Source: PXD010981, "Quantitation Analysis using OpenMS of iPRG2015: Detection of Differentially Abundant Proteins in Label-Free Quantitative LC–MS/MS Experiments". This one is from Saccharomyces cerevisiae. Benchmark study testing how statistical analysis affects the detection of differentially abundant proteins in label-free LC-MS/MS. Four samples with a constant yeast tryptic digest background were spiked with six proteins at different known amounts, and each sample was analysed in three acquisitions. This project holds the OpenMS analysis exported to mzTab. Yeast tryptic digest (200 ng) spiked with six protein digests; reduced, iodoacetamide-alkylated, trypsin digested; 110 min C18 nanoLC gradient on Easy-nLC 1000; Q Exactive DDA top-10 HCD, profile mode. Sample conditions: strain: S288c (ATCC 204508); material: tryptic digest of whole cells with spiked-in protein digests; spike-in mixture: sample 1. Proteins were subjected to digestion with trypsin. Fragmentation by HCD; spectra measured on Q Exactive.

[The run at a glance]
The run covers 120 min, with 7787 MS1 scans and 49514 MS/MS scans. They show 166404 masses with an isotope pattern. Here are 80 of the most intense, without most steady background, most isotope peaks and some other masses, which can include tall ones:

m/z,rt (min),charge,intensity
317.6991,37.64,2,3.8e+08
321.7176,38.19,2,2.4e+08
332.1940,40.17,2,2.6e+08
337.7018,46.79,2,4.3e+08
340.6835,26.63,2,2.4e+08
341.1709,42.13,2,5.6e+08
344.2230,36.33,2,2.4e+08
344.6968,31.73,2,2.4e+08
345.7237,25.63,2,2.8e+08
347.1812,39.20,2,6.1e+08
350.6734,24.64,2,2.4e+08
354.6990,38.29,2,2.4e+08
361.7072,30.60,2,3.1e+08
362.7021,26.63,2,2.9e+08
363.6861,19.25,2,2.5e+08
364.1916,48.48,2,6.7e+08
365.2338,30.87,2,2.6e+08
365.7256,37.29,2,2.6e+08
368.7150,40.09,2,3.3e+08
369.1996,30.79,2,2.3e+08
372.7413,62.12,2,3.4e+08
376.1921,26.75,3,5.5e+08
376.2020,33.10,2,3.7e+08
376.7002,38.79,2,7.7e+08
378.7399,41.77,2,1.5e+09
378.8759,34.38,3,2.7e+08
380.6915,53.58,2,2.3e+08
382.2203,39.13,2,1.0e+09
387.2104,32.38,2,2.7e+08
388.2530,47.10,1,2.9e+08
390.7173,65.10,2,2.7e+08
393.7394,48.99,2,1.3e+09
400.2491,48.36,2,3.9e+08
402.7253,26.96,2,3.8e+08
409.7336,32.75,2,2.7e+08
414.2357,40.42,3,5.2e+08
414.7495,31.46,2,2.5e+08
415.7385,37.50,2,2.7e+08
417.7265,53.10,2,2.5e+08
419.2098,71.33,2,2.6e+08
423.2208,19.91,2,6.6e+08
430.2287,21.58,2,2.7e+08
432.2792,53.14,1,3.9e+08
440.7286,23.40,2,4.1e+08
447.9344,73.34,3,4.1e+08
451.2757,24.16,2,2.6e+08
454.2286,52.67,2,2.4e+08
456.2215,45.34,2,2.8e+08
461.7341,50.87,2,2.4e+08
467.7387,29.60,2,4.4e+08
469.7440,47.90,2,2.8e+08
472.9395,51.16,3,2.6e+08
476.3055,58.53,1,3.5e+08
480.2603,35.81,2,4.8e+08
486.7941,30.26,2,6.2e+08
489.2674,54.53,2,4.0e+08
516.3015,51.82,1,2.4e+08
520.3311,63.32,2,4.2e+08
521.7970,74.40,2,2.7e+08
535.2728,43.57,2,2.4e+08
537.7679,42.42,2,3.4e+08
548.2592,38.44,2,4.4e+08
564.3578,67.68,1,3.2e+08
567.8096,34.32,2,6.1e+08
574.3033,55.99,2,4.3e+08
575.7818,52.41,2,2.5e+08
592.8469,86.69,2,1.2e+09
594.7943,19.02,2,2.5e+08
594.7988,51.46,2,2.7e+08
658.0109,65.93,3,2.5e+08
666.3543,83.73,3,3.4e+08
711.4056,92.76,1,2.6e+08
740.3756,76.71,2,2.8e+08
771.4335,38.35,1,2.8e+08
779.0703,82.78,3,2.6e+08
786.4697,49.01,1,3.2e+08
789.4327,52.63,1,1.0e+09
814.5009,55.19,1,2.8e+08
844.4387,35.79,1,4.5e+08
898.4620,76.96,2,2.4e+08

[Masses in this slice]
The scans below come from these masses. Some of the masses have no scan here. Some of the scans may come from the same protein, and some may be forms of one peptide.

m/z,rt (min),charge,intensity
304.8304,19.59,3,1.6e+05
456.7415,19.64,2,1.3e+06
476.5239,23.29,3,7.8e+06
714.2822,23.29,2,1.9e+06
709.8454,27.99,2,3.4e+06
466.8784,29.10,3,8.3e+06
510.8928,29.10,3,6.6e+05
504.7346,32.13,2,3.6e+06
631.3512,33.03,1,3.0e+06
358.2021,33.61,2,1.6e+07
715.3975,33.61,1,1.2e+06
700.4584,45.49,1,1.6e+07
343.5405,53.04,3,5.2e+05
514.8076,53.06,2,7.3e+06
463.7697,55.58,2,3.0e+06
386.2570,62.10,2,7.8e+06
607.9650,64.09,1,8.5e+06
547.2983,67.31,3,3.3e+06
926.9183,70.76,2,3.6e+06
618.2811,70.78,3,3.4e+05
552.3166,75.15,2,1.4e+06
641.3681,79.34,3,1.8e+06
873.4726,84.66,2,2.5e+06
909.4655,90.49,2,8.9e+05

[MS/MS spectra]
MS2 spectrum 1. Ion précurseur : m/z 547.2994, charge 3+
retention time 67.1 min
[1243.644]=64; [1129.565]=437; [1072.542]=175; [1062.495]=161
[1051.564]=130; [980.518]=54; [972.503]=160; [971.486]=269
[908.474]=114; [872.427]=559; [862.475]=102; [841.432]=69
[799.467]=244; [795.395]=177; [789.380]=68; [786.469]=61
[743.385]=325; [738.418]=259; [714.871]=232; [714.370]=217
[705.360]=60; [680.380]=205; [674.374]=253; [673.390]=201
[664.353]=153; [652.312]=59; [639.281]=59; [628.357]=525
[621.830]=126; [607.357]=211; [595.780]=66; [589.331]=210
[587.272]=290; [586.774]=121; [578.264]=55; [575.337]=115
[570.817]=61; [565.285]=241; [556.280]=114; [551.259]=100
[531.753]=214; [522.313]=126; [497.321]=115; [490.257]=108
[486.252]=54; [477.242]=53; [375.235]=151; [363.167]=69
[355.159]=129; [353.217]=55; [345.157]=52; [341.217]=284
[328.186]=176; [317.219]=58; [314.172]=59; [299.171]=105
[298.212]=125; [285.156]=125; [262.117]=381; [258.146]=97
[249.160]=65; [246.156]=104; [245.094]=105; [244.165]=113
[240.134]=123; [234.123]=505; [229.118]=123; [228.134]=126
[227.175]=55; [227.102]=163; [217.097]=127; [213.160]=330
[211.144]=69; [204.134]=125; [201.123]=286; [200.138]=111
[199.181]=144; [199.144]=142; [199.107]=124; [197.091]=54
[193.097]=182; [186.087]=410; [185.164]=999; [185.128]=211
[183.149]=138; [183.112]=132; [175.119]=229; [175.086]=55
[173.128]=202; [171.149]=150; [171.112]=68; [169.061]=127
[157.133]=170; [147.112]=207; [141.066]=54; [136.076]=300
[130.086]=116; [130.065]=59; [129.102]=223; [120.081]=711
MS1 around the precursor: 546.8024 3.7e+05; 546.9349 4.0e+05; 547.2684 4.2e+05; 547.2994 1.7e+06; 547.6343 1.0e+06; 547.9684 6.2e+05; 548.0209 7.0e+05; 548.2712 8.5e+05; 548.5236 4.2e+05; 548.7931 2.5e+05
Proposed sequence: IVANLGTVEDMRPPK 0.99
Source protein: Diphosphoinositol polyphosphate phosphohydrolase DDP1 (DDP1, Q99321)
Assignments: y1-18 at 129.102, y1-17 at 130.086, y1 at 147.112, y3^2+ at 171.112, a2 at 185.164, b2 at 213.160, GTV-18 internal at 240.134, y2 at 244.165, y4^2+ at 249.160, GTV internal at 258.146, VAN internal at 285.156, ANL internal at 299.171, y3 at 341.217, y8-18^2+ at 477.242, y8^2+ at 486.252, y4 at 497.321, y10-18^2+ at 556.280, y10^2+ at 565.285, y11^2+ at 621.830, y5 at 628.357, y13-18^2+ at 705.360, y13^2+ at 714.370, y13^2+ isotope at 714.871, y6 at 743.385, y7 at 872.427, y8 at 971.486, y9 at 1072.542, y10 at 1129.565

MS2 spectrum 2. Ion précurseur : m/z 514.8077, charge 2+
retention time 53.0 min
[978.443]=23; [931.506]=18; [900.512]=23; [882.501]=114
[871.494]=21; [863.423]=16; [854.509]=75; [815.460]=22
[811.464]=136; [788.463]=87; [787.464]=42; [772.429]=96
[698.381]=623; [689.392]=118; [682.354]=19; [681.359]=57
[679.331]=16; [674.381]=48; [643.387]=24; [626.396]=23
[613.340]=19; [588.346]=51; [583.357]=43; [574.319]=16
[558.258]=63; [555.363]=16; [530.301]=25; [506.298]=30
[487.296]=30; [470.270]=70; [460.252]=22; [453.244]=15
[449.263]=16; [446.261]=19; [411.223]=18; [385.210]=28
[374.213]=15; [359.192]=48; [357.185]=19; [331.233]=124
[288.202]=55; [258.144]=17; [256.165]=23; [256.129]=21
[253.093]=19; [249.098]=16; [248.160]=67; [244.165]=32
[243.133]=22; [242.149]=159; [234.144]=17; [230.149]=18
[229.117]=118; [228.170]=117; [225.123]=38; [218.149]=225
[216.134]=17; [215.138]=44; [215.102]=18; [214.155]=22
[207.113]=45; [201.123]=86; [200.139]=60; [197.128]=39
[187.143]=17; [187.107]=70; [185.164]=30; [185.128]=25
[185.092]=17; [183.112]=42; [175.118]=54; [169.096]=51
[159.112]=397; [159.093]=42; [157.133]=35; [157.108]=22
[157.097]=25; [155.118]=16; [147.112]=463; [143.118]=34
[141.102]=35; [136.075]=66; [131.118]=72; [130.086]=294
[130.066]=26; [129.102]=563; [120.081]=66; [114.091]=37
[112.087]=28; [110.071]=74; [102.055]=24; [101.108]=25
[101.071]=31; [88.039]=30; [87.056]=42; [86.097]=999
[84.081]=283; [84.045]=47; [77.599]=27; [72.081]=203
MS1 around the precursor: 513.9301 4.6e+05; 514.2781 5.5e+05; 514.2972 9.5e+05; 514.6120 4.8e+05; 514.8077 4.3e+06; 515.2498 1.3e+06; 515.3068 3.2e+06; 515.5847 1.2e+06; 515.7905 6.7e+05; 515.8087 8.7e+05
Proposed sequence: REAILDLAK 0.99
Source protein: LSM complex subunit LSM7 (LSM7, P53905)
Assignments: immonium E-18 at 84.045, immonium K-17 at 84.081, immonium L/I at 86.097, immonium D at 88.039, immonium K at 101.108, immonium E at 102.055, immonium R-17 at 112.087, y1-18 at 129.102, y1-17 at 130.086, y1 at 147.112, AI-28 internal at 157.133, AI internal at 185.128, y2-18 at 200.139, y2-17 at 201.123, y2 at 218.149, LD internal at 229.117, y3 at 331.233, b3 at 357.185, y4 at 446.261, b4-17 at 453.244, b4 at 470.270, precursor-17^2+ at 506.298, a5 at 555.363, b5 at 583.357, b6-17 at 681.359, b6 at 698.381, b7 at 811.464, a8 at 854.509, b8 at 882.501

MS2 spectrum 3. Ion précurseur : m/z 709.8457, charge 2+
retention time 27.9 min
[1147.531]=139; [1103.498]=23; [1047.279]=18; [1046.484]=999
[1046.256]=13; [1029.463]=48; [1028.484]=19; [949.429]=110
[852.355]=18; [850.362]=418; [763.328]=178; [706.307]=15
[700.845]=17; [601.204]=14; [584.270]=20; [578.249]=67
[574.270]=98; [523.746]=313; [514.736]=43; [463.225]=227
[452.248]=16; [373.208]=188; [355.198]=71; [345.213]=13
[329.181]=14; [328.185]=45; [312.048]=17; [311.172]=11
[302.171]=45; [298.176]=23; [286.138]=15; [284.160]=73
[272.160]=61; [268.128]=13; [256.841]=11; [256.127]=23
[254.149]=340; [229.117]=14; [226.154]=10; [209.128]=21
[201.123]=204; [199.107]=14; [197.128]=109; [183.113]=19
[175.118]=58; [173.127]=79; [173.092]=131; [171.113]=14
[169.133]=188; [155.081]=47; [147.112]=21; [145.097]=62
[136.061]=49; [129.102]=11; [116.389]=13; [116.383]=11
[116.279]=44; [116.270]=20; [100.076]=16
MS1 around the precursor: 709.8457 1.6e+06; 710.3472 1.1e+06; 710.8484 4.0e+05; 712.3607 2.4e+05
Proposed sequence: ATVTPVSGQDGGSSR 0.99
Source protein: Pre-rRNA-processing protein PNO1 (PNO1, Q99216)
Assignments: a2 at 145.097, b2-18 at 155.081, PV-28 internal at 169.133, TP-28 internal at 171.113, b2 at 173.092, TV-28 internal at 173.127, y1 at 175.118, TV-18 internal at 183.113, PV internal at 197.128, TP internal at 199.107, TV internal at 201.123, b3-18 at 254.149, b3 at 272.160, PVS internal at 284.160, VTP internal at 298.176, TVT internal at 302.171, a4 at 345.213, b4-18 at 355.198, b4 at 373.208, b5-18 at 452.248, y5 at 463.225, y11-18^2+ at 514.736, y11^2+ at 523.746, y12^2+ at 574.270, y6 at 578.249, PVSGQD internal at 584.270, precursor-18^2+ at 700.845, y7 at 706.307, y8 at 763.328, y9 at 850.362, y10 at 949.429, y11-17 at 1029.463, y11 at 1046.484, y12 at 1147.531

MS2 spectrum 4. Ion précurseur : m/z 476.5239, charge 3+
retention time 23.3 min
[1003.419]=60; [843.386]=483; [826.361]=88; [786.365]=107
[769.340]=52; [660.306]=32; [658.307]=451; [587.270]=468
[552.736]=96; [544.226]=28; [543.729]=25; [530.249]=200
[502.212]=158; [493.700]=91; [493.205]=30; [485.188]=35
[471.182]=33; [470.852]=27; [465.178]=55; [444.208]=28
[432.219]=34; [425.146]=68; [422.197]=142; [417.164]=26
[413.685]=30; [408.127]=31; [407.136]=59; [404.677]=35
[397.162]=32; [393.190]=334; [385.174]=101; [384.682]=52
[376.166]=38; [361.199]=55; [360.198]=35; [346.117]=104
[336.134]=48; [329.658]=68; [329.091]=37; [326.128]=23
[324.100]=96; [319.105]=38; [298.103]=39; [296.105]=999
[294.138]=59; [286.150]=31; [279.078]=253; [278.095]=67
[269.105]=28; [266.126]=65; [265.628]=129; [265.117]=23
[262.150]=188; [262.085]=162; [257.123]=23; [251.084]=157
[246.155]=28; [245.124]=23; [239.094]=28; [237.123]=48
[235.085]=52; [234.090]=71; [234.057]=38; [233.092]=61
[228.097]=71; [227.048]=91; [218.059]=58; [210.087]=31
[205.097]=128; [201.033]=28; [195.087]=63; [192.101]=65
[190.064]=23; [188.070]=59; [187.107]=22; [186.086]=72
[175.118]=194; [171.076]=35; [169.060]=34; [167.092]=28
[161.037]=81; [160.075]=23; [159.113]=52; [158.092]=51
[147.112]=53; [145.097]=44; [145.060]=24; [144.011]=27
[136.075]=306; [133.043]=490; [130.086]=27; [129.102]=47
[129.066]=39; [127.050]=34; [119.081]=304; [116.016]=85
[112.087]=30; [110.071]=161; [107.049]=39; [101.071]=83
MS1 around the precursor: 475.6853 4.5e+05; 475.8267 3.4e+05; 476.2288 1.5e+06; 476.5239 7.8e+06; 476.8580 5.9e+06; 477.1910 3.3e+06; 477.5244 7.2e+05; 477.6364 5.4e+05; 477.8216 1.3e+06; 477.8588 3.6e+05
Proposed sequence: C[+57.0215]YTC[+57.0215]GQAGHMSR 0.99
Source protein: Zinc finger protein GIS2 (GIS2, P53849)
Assignments: immonium Q at 101.071, immonium H at 110.071, immonium R-17 at 112.087, AG internal at 129.066, a1 at 133.043, immonium Y at 136.075, y1-17 at 158.092, GH-28 internal at 167.092, y1 at 175.118, GQ internal at 186.086, C[+57.0215]G-28 internal at 190.064, GH internal at 195.087, C[+57.0215]G internal at 218.059, TC[+57.0215]-28 internal at 234.090, YT-28 internal at 237.123, y2-17 at 245.124, GQA internal at 257.123, TC[+57.0215] internal at 262.085, y2 at 262.150, YT internal at 265.117, y4^2+ at 265.628, AGH internal at 266.126, HM internal at 269.105, y5^2+ at 294.138, a2 at 296.105, TC[+57.0215]G internal at 319.105, b2 at 324.100, GHM internal at 326.128, y6^2+ at 329.658, C[+57.0215]GQ internal at 346.117, y3-17 at 376.166, y7-18^2+ at 384.682, y7-17^2+ at 385.174, y3 at 393.190, AGHM internal at 397.162, b3-18 at 407.136, y8-17^2+ at 413.685, y8^2+ at 422.197, b3 at 425.146, precursor-17^3+ at 470.852, precursor-17^3+ isotope at 471.182, y9-18^2+ at 493.205, y9-17^2+ at 493.700, y9^2+ at 502.212, y4 at 530.249, y10-18^2+ at 543.729, y10-17^2+ at 544.226, y10^2+ at 552.736, y5 at 587.270, y6 at 658.307, y7-17 at 769.340, y7 at 786.365, y8-17 at 826.361, y8 at 843.386, y9 at 1003.419

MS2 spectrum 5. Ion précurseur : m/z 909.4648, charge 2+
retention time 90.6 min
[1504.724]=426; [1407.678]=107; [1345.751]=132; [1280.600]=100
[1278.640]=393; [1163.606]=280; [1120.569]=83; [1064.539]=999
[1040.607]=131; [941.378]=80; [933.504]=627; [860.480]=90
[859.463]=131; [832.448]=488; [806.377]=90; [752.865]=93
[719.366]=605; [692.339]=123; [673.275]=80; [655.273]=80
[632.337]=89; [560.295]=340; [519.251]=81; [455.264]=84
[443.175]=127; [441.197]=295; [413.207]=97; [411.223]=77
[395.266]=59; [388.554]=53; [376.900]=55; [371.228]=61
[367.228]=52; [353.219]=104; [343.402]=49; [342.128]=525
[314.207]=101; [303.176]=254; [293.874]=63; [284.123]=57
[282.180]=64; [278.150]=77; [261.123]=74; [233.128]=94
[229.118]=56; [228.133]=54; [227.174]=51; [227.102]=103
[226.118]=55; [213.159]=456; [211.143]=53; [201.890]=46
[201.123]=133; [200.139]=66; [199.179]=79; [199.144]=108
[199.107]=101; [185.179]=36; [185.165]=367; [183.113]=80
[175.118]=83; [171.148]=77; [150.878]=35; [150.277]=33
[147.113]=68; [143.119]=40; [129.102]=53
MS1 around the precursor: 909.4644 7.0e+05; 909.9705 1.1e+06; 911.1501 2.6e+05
Proposed sequence: LVTPEDVMTISSLEQR 0.99
Source protein: DNA-directed RNA polymerase III subunit RPC3 (RPC82, P32349)
Assignments: y1 at 175.118, VT-18 internal at 183.113, a2 at 185.165, TP internal at 199.107, VT internal at 201.123, b2 at 213.159, PE internal at 227.102, y2 at 303.176, b3 at 314.207, PED internal at 342.128, PEDV internal at 441.197, TPED internal at 443.175, y5 at 632.337, y6 at 719.366, y13^2+ at 752.865, y7 at 832.448, y8 at 933.504, y9 at 1064.539, y10 at 1163.606, y11 at 1278.640, y12 at 1407.678, y13 at 1504.724

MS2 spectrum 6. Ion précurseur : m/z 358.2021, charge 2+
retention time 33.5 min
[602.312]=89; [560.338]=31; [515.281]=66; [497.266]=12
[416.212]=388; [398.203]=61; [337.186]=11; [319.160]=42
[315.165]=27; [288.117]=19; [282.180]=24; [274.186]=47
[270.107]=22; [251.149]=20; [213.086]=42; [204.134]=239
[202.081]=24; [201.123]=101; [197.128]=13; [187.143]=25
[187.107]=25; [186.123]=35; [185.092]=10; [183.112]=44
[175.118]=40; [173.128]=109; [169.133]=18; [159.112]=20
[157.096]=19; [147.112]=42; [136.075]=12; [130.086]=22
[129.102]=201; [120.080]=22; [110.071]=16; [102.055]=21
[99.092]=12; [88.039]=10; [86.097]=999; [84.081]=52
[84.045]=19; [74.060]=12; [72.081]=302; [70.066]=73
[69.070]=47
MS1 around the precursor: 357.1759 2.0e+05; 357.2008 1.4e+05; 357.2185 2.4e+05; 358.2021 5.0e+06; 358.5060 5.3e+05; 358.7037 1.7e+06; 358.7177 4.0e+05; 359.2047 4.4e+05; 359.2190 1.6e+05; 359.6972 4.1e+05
Proposed sequence: ISVPDGK 0.99
Source protein: Vacuolar transporter chaperone 3 complex subunit 3 (VTC3, Q02725)
Assignments: immonium P at 70.066, immonium V at 72.081, immonium K-17 at 84.081, immonium L/I at 86.097, immonium D at 88.039, y1-18 at 129.102, y1-17 at 130.086, y1 at 147.112, VP-28 internal at 169.133, a2 at 173.128, b2-18 at 183.112, PD-28 internal at 185.092, y2-18 at 186.123, y2-17 at 187.107, VP internal at 197.128, b2 at 201.123, y2 at 204.134, PD internal at 213.086, PDG internal at 270.107, b3-18 at 282.180, y3 at 319.160, y4-18 at 398.203, y4 at 416.212, y5-18 at 497.266, y5 at 515.281, y6 at 602.312

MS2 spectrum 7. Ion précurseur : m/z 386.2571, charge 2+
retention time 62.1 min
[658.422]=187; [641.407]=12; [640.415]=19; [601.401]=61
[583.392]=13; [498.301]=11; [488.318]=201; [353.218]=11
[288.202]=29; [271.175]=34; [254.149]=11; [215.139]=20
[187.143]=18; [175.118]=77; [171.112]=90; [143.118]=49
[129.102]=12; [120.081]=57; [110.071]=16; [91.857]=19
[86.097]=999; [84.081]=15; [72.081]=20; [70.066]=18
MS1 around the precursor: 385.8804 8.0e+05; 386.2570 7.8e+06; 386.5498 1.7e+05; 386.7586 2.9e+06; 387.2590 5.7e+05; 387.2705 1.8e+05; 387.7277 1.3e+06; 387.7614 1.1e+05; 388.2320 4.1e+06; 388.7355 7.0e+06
Proposed sequence: LGLTVIR 0.90
Source protein: LSM complex subunit LSM7 (LSM7, P53905)
Assignments: immonium V at 72.081, immonium L/I at 86.097, a2 at 143.118, b2 at 171.112, y1 at 175.118, LT-28 internal at 187.143, LT internal at 215.139, y2-17 at 271.175, y2 at 288.202, y4 at 488.318, y5-18 at 583.392, y5 at 601.401, y6-18 at 640.415, y6 at 658.422

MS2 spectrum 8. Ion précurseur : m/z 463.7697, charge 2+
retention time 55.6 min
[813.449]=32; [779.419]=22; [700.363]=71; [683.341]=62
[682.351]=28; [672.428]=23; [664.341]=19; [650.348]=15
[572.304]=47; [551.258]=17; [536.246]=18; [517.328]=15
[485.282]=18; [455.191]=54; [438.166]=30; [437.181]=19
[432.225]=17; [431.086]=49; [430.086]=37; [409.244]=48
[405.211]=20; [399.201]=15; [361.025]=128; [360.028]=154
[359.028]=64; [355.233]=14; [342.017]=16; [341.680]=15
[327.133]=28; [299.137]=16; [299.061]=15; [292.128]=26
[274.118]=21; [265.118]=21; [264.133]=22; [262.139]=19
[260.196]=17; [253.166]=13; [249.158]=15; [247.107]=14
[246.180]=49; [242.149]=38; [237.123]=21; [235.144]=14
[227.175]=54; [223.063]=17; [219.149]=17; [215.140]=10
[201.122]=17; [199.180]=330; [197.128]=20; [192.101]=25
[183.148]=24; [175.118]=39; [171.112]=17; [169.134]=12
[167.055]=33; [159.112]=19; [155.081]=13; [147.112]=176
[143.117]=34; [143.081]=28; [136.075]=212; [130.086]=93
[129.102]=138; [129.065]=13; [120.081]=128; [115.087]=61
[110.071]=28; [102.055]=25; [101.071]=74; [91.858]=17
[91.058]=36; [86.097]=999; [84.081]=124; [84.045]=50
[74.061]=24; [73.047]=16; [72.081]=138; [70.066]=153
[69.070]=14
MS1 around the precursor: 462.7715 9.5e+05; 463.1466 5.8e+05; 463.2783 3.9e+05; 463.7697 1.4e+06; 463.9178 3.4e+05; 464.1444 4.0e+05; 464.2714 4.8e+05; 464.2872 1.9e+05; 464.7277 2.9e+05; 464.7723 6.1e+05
Proposed sequence: LLQYYVK 0.99
Source protein: ATP-dependent RNA helicase DBP9 (DBP9, Q06218)
Assignments: immonium V at 72.081, immonium Q-17 at 84.045, immonium K-17 at 84.081, immonium L/I at 86.097, immonium Q at 101.071, y1-18 at 129.102, y1-17 at 130.086, immonium Y at 136.075, y1 at 147.112, a2 at 199.180, b2 at 227.175, LQ internal at 242.149, y2 at 246.180, QY-28 internal at 264.133, QY internal at 292.128, YY-28 internal at 299.137, YY internal at 327.133, b3 at 355.233, LQY internal at 405.211, y3 at 409.244, QYY internal at 455.191, y4 at 572.304, y5-17 at 683.341, y5 at 700.363, y6 at 813.449

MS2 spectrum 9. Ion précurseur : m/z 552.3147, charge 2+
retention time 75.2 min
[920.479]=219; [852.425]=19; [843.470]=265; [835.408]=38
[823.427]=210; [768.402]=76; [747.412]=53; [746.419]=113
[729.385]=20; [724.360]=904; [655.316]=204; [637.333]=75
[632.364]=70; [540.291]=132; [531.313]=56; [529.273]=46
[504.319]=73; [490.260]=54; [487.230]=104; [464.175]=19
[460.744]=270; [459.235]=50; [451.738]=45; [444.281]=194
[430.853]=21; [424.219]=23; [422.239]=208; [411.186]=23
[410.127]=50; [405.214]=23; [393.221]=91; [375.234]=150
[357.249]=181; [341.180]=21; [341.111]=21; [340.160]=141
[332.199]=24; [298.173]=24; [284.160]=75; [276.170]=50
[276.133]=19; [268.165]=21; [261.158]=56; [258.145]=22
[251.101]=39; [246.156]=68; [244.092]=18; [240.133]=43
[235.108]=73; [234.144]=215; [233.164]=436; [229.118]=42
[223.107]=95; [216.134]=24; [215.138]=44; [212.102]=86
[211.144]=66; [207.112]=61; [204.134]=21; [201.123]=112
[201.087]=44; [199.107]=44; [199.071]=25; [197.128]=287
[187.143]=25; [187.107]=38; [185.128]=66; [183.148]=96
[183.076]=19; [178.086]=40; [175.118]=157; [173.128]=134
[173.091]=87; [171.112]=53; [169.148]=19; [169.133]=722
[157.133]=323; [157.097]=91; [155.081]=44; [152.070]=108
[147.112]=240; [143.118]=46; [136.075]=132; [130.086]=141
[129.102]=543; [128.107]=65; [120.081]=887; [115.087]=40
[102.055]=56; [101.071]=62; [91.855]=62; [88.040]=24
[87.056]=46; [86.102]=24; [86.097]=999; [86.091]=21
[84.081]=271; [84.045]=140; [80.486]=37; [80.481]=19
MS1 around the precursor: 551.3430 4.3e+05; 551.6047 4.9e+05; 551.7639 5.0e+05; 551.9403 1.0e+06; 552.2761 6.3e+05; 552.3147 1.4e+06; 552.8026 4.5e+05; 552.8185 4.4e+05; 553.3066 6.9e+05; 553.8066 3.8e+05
Proposed sequence: FLPNQFPLK 0.99
Source protein: SWI/SNF chromatin-remodeling complex subunit SWI1 (SWI1, P09547)
Assignments: immonium Q-17 at 84.045, immonium K-17 at 84.081, immonium L/I at 86.097, immonium N at 87.056, immonium Q at 101.071, immonium F at 120.081, y1-18 at 129.102, y1-17 at 130.086, y1 at 147.112, a2 at 233.164, b2 at 261.158, PNQ internal at 340.160, y3 at 357.249, y7^2+ at 422.239, PNQF internal at 487.230, y4 at 504.319, y6 at 746.419, y7 at 843.470

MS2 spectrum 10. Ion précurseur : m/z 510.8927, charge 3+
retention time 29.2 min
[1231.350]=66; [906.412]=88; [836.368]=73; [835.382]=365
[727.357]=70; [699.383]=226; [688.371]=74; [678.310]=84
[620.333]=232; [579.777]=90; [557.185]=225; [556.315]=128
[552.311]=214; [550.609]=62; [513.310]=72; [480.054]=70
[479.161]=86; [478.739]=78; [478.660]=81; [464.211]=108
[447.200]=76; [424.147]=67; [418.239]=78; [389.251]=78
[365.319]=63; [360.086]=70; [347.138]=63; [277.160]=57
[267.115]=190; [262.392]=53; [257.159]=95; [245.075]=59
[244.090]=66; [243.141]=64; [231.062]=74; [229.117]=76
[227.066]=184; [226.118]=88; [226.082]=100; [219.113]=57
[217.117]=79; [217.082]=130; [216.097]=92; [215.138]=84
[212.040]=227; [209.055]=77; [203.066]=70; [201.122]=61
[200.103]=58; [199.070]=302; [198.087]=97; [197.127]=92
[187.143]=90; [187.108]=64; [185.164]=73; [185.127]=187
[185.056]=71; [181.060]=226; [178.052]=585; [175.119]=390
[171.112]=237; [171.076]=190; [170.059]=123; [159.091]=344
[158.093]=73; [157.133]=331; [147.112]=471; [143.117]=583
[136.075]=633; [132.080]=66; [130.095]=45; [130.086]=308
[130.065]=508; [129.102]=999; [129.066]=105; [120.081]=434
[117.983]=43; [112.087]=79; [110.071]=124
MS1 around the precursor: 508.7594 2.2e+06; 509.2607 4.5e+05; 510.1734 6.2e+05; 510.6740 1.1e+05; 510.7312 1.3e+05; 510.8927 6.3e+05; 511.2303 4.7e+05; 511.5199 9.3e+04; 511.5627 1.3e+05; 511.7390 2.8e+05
Proposed sequence: QDESDEQFYNKK 0.99
Source protein: Protein SCD6 (SCD6, P45978)
Assignments: immonium F at 120.081, y1-18 at 129.102, y1-17 at 130.086, immonium Y at 136.075, y1 at 147.112, a2 at 216.097, b2-18 at 226.082, b2-17 at 227.066, b2 at 244.090, y3 at 389.251, y7^2+ at 478.739, y4 at 552.311, b5-18 at 557.185, y9^2+ at 579.777, y5 at 699.383

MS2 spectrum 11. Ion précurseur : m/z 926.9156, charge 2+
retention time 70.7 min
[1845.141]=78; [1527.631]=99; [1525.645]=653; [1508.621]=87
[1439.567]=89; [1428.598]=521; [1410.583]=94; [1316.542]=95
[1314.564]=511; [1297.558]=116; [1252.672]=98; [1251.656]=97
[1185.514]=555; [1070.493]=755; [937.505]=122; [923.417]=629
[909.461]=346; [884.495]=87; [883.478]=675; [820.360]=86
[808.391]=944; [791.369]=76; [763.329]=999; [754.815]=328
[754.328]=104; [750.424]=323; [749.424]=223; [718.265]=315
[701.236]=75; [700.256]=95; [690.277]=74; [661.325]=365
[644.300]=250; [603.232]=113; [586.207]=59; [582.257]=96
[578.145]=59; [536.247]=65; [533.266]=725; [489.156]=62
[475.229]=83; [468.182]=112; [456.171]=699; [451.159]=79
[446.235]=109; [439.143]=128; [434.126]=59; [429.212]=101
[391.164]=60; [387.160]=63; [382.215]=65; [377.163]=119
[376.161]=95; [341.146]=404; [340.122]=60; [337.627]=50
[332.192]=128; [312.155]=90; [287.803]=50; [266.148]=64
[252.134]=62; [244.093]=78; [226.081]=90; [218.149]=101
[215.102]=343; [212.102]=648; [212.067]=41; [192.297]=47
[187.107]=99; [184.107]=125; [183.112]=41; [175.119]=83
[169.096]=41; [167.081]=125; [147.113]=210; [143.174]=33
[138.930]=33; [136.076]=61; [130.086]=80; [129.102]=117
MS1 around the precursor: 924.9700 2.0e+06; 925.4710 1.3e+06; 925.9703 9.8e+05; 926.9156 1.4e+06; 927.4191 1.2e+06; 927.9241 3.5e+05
Proposed sequence: VDIPNEDFDFQSNNAK 0.99
Source protein: Protein SCD6 (SCD6, P45978)
Assignments: y1-18 at 129.102, y1-17 at 130.086, y1 at 147.113, PN-28 internal at 184.107, a2 at 187.107, PN internal at 212.102, b2 at 215.102, y2 at 218.149, NE-18 internal at 226.081, NE internal at 244.093, y3 at 332.192, PNE internal at 341.146, SNNA internal at 387.160, y4-17 at 429.212, y4 at 446.235, PNED internal at 456.171, y5 at 533.266, y6-17 at 644.300, y6 at 661.325, PNEDFD internal at 718.265, y13-18^2+ at 754.328, y13-17^2+ at 754.815, y13^2+ at 763.329, y7-17 at 791.369, y7 at 808.391, y8 at 923.417, y9 at 1070.493, y10 at 1185.514, y11 at 1314.564, y12-18 at 1410.583, y12 at 1428.598, y13-17 at 1508.621, y13 at 1525.645

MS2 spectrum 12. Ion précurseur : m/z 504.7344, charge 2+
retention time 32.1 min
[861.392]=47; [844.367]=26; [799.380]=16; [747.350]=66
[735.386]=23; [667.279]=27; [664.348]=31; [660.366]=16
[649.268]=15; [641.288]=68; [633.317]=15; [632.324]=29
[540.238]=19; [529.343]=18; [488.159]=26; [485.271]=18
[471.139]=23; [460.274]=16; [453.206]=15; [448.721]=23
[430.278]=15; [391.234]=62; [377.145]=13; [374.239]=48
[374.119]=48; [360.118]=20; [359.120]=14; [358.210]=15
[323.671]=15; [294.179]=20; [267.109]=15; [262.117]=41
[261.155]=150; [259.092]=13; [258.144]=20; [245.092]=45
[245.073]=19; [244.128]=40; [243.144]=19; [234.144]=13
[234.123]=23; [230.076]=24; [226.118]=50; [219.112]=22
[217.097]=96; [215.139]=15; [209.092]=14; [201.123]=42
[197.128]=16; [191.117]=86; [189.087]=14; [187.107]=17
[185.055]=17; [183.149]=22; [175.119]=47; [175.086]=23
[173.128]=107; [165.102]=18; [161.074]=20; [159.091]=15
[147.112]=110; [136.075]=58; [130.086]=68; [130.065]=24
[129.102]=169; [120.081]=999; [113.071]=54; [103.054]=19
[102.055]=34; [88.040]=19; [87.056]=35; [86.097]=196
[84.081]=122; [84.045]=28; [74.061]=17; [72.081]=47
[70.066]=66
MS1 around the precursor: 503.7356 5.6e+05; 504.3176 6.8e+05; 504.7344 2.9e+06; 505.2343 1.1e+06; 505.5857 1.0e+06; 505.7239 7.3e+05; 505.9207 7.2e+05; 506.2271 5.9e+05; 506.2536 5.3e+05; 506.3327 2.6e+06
Proposed sequence: FNDEEINK 0.99
Source protein: ATP-dependent RNA helicase DBP9 (DBP9, Q06218)
Assignments: immonium E-18 at 84.045, immonium K-17 at 84.081, immonium L/I at 86.097, immonium N at 87.056, immonium D at 88.040, immonium E at 102.055, immonium F at 120.081, y1-18 at 129.102, y1-17 at 130.086, y1 at 147.112, ND internal at 230.076, a2 at 234.123, y2-18 at 243.144, y2-17 at 244.128, b2-17 at 245.092, EE internal at 259.092, y2 at 261.155, b2 at 262.117, NDE internal at 359.120, b3-17 at 360.118, DEE internal at 374.119, y3 at 374.239, b3 at 377.145, y4-18 at 485.271, NDEE internal at 488.159, y5 at 632.324, y6 at 747.350, y7-17 at 844.367, y7 at 861.392

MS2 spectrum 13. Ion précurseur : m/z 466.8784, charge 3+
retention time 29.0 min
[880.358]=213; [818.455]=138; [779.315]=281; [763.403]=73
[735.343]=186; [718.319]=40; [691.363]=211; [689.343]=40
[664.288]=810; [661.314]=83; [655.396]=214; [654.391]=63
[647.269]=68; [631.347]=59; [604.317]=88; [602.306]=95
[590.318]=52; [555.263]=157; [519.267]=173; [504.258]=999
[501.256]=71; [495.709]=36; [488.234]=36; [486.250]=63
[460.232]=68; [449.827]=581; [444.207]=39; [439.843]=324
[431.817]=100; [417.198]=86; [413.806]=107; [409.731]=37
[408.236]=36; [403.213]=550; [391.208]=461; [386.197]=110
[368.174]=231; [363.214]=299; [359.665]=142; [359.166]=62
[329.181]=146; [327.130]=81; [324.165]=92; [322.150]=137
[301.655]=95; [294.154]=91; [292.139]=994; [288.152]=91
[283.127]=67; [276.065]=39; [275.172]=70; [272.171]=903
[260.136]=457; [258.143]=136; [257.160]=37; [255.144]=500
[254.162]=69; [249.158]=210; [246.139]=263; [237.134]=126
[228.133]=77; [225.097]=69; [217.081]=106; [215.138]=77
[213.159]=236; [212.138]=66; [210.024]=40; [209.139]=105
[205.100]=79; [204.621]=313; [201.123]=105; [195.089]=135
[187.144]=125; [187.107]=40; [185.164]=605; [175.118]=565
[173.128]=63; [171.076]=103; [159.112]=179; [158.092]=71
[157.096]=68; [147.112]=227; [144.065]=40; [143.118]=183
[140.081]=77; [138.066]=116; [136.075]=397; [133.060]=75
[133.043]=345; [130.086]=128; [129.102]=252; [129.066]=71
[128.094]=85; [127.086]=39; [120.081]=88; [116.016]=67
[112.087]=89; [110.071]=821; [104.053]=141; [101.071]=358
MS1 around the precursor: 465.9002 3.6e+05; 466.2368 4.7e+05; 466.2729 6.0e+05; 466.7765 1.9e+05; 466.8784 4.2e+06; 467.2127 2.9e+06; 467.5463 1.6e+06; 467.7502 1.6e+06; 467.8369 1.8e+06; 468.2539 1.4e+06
Proposed sequence: PGHVQTDC[+57.0215]TMPR 0.99
Source protein: Zinc finger protein GIS2 (GIS2, P53849)
Assignments: immonium Q at 101.071, immonium M at 104.053, immonium H at 110.071, immonium R-17 at 112.087, a2 at 127.086, immonium C(cam) at 133.043, y1-17 at 158.092, y1 at 175.118, GH internal at 195.089, HV-28 internal at 209.139, TD internal at 217.081, VQ internal at 228.133, HV internal at 237.134, y2-18 at 254.162, y2-17 at 255.144, b5^2+ at 260.136, y2 at 272.171, DC[+57.0215] internal at 276.065, b3 at 292.139, GHV internal at 294.154, b6-18^2+ at 301.655, VQT internal at 329.181, b7-18^2+ at 359.166, a4 at 363.214, b7^2+ at 368.174, b4 at 391.208, y3 at 403.213, VQTD internal at 444.207, y4-18 at 486.250, y8-18^2+ at 495.709, b5-18 at 501.256, y4 at 504.258, b5 at 519.267, b6-18 at 602.306, y5 at 664.288, b7-17 at 718.319, b7 at 735.343, y6 at 779.315, y7 at 880.358

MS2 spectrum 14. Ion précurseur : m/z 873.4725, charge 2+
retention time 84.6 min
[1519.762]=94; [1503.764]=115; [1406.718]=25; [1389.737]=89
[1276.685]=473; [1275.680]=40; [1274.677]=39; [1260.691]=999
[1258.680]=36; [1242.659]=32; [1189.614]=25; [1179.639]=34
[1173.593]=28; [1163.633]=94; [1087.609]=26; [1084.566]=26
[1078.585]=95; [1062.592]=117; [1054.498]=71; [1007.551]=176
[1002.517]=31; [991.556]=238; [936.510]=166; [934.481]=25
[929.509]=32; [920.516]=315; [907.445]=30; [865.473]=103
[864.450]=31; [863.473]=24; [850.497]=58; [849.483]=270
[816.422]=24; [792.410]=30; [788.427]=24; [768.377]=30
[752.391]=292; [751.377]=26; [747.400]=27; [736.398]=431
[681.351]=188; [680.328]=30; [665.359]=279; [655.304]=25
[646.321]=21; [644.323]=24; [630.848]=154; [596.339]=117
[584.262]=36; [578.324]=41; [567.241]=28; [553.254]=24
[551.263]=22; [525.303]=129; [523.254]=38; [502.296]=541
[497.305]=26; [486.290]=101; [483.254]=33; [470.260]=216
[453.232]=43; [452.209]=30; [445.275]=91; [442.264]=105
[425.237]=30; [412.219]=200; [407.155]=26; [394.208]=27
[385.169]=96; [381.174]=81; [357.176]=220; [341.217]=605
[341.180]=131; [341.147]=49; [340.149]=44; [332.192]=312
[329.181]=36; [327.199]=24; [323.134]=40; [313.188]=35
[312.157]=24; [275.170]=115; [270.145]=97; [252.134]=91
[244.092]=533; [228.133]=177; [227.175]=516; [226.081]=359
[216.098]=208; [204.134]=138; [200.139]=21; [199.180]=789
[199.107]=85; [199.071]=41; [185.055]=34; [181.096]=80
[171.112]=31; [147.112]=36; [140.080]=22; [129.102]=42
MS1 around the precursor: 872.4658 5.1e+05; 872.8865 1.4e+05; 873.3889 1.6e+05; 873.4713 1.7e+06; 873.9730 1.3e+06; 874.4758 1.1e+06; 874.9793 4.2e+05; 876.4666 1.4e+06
Proposed sequence: no reliable match

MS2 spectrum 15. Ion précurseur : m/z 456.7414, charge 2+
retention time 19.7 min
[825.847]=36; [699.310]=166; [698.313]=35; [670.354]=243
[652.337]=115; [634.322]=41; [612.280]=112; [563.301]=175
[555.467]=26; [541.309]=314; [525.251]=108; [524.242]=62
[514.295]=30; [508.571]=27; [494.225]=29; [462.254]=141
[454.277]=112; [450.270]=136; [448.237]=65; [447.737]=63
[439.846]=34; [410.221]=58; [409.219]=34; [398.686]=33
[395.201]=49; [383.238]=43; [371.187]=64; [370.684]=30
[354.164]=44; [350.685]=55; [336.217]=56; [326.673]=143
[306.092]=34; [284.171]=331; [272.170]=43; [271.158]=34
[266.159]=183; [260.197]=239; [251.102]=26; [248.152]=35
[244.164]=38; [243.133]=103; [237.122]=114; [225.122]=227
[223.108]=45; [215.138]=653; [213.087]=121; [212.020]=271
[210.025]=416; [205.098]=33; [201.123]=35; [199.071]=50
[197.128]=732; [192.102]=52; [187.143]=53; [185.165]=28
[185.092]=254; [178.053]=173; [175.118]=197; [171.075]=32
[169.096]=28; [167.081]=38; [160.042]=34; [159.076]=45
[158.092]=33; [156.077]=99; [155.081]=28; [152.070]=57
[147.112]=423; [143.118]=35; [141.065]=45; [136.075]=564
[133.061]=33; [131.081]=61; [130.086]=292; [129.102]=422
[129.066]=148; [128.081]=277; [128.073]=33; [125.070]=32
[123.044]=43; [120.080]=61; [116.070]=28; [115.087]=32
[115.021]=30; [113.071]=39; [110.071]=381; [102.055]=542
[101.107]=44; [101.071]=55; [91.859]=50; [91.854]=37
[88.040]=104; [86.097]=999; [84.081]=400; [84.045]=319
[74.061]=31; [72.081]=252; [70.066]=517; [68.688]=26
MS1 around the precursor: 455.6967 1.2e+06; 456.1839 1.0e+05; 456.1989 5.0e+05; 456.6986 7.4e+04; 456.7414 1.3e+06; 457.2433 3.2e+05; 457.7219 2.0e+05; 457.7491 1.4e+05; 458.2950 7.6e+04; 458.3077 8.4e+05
Proposed sequence: ELESAVHK 0.99
Source protein: Protein SCD6 (SCD6, P45978)
Assignments: immonium V at 72.081, immonium E-18 at 84.045, immonium K-17 at 84.081, immonium L/I at 86.097, immonium K at 101.107, a1 at 102.055, immonium H at 110.071, y1-18 at 129.102, y1-17 at 130.086, y1 at 147.112, a2 at 215.138, b2-18 at 225.122, b2 at 243.133, y2-18 at 266.159, y5^2+ at 271.158, y2 at 284.171, y6-18^2+ at 326.673, b3-18 at 354.164, y3 at 383.238, SAVH internal at 395.201, precursor-18^2+ at 447.737, precursor-18^2+ isotope at 448.237, y4 at 454.277, y5 at 541.309, y6-18 at 652.337, y6 at 670.354

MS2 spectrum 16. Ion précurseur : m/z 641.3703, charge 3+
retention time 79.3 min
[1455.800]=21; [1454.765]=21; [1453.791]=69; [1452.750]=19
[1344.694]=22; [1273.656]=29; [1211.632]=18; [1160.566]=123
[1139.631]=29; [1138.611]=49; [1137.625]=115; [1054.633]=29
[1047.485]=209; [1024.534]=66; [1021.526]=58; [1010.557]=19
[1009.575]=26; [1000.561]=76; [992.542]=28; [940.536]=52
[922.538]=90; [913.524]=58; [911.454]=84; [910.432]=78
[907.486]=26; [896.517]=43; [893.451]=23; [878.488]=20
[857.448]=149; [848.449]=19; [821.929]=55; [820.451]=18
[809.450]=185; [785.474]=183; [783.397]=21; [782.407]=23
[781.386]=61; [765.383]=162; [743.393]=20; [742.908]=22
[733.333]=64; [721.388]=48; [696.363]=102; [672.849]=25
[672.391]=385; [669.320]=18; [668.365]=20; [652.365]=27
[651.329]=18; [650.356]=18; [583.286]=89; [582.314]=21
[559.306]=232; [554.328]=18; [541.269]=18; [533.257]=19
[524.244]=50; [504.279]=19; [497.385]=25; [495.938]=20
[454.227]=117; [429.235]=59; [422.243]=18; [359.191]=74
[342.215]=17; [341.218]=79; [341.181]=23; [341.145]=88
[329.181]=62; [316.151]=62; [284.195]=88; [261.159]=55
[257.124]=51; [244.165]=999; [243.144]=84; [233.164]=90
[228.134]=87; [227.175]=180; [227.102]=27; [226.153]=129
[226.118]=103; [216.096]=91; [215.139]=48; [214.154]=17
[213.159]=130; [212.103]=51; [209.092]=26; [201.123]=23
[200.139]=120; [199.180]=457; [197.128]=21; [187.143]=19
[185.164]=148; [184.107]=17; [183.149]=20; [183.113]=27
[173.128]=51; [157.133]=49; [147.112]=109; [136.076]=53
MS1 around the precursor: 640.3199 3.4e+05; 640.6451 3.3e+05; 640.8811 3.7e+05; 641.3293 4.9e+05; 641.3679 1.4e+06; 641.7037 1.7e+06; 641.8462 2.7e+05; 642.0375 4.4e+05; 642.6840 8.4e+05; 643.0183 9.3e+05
Proposed sequence: IINKPNELSQILTVDPK 0.99
Source protein: DNA-directed RNA polymerase III subunit RPC3 (RPC82, P32349)
Assignments: y1 at 147.112, LS-28 internal at 173.128, LS-18 internal at 183.113, PN-28 internal at 184.107, LT-28 internal at 187.143, LT-18 internal at 197.128, a2 at 199.180, IN-28 internal at 200.139, LS internal at 201.123, PN internal at 212.103, LT internal at 215.139, SQ internal at 216.096, b4-18^2+ at 226.153, b2 at 227.175, IN internal at 228.134, NK internal at 243.144, y2 at 244.165, TVD internal at 316.151, LSQ internal at 329.181, PNE internal at 341.145, y3-18 at 341.181, b3 at 341.218, y3 at 359.191, LTVD internal at 429.235, PNEL internal at 454.227, y5 at 559.306, PNELSQ internal at 669.320, y6 at 672.391, y7 at 785.474, b7 at 809.450, y8 at 913.524, b8 at 922.538, b9-17 at 992.542, y9 at 1000.561, b10 at 1137.625, y13 at 1453.791

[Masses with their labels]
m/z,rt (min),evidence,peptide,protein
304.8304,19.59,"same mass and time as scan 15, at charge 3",ELESAVHK,SCD6
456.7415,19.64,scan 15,ELESAVHK,SCD6
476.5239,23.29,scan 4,C[+57.0215]YTC[+57.0215]GQAGHMSR,GIS2
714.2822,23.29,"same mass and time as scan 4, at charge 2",C[+57.0215]YTC[+57.0215]GQAGHMSR,GIS2
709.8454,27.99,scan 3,ATVTPVSGQDGGSSR,PNO1
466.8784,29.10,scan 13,PGHVQTDC[+57.0215]TMPR,GIS2
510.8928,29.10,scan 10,QDESDEQFYNKK,SCD6
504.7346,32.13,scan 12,FNDEEINK,DBP9
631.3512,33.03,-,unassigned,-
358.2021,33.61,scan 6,ISVPDGK,VTC3
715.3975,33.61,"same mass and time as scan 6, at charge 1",ISVPDGK,VTC3
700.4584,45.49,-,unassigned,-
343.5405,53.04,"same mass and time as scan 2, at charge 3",REAILDLAK,LSM7
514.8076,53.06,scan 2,REAILDLAK,LSM7
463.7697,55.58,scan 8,LLQYYVK,DBP9
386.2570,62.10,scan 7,LGLTVIR,LSM7
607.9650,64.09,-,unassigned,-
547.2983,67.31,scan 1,IVANLGTVEDMRPPK,DDP1
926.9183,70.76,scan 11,VDIPNEDFDFQSNNAK,SCD6
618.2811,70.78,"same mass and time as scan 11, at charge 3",VDIPNEDFDFQSNNAK,SCD6
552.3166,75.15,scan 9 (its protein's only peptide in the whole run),FLPNQFPLK,SWI1 (rests on one peptide)
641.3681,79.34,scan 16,IINKPNELSQILTVDPK,RPC82
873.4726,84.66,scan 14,unassigned,-
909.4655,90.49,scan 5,LVTPEDVMTISSLEQR,RPC82

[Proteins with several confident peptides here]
- Scans 2 and 7: 2 peptides of LSM complex subunit LSM7 (LSM7, P53905). These scans cover residues 24-32 and 89-95 of its 115 residues.
- Scans 4 and 13: 2 peptides of Zinc finger protein GIS2 (GIS2, P53849). These scans cover residues 31-42 and 118-129 of its 153 residues.
- Scans 5 and 16: 2 peptides of DNA-directed RNA polymerase III subunit RPC3 (RPC82, P32349). These scans cover residues 25-40 and 252-268 of its 654 residues.
- Scans 8 and 12: 2 peptides of ATP-dependent RNA helicase DBP9 (DBP9, Q06218). These scans cover residues 235-242 and 247-253 of its 594 residues.
- Scans 10, 11 and 15: 3 peptides of Protein SCD6 (SCD6, P45978). These scans cover residues 198-213 and 227-246 of its 349 residues.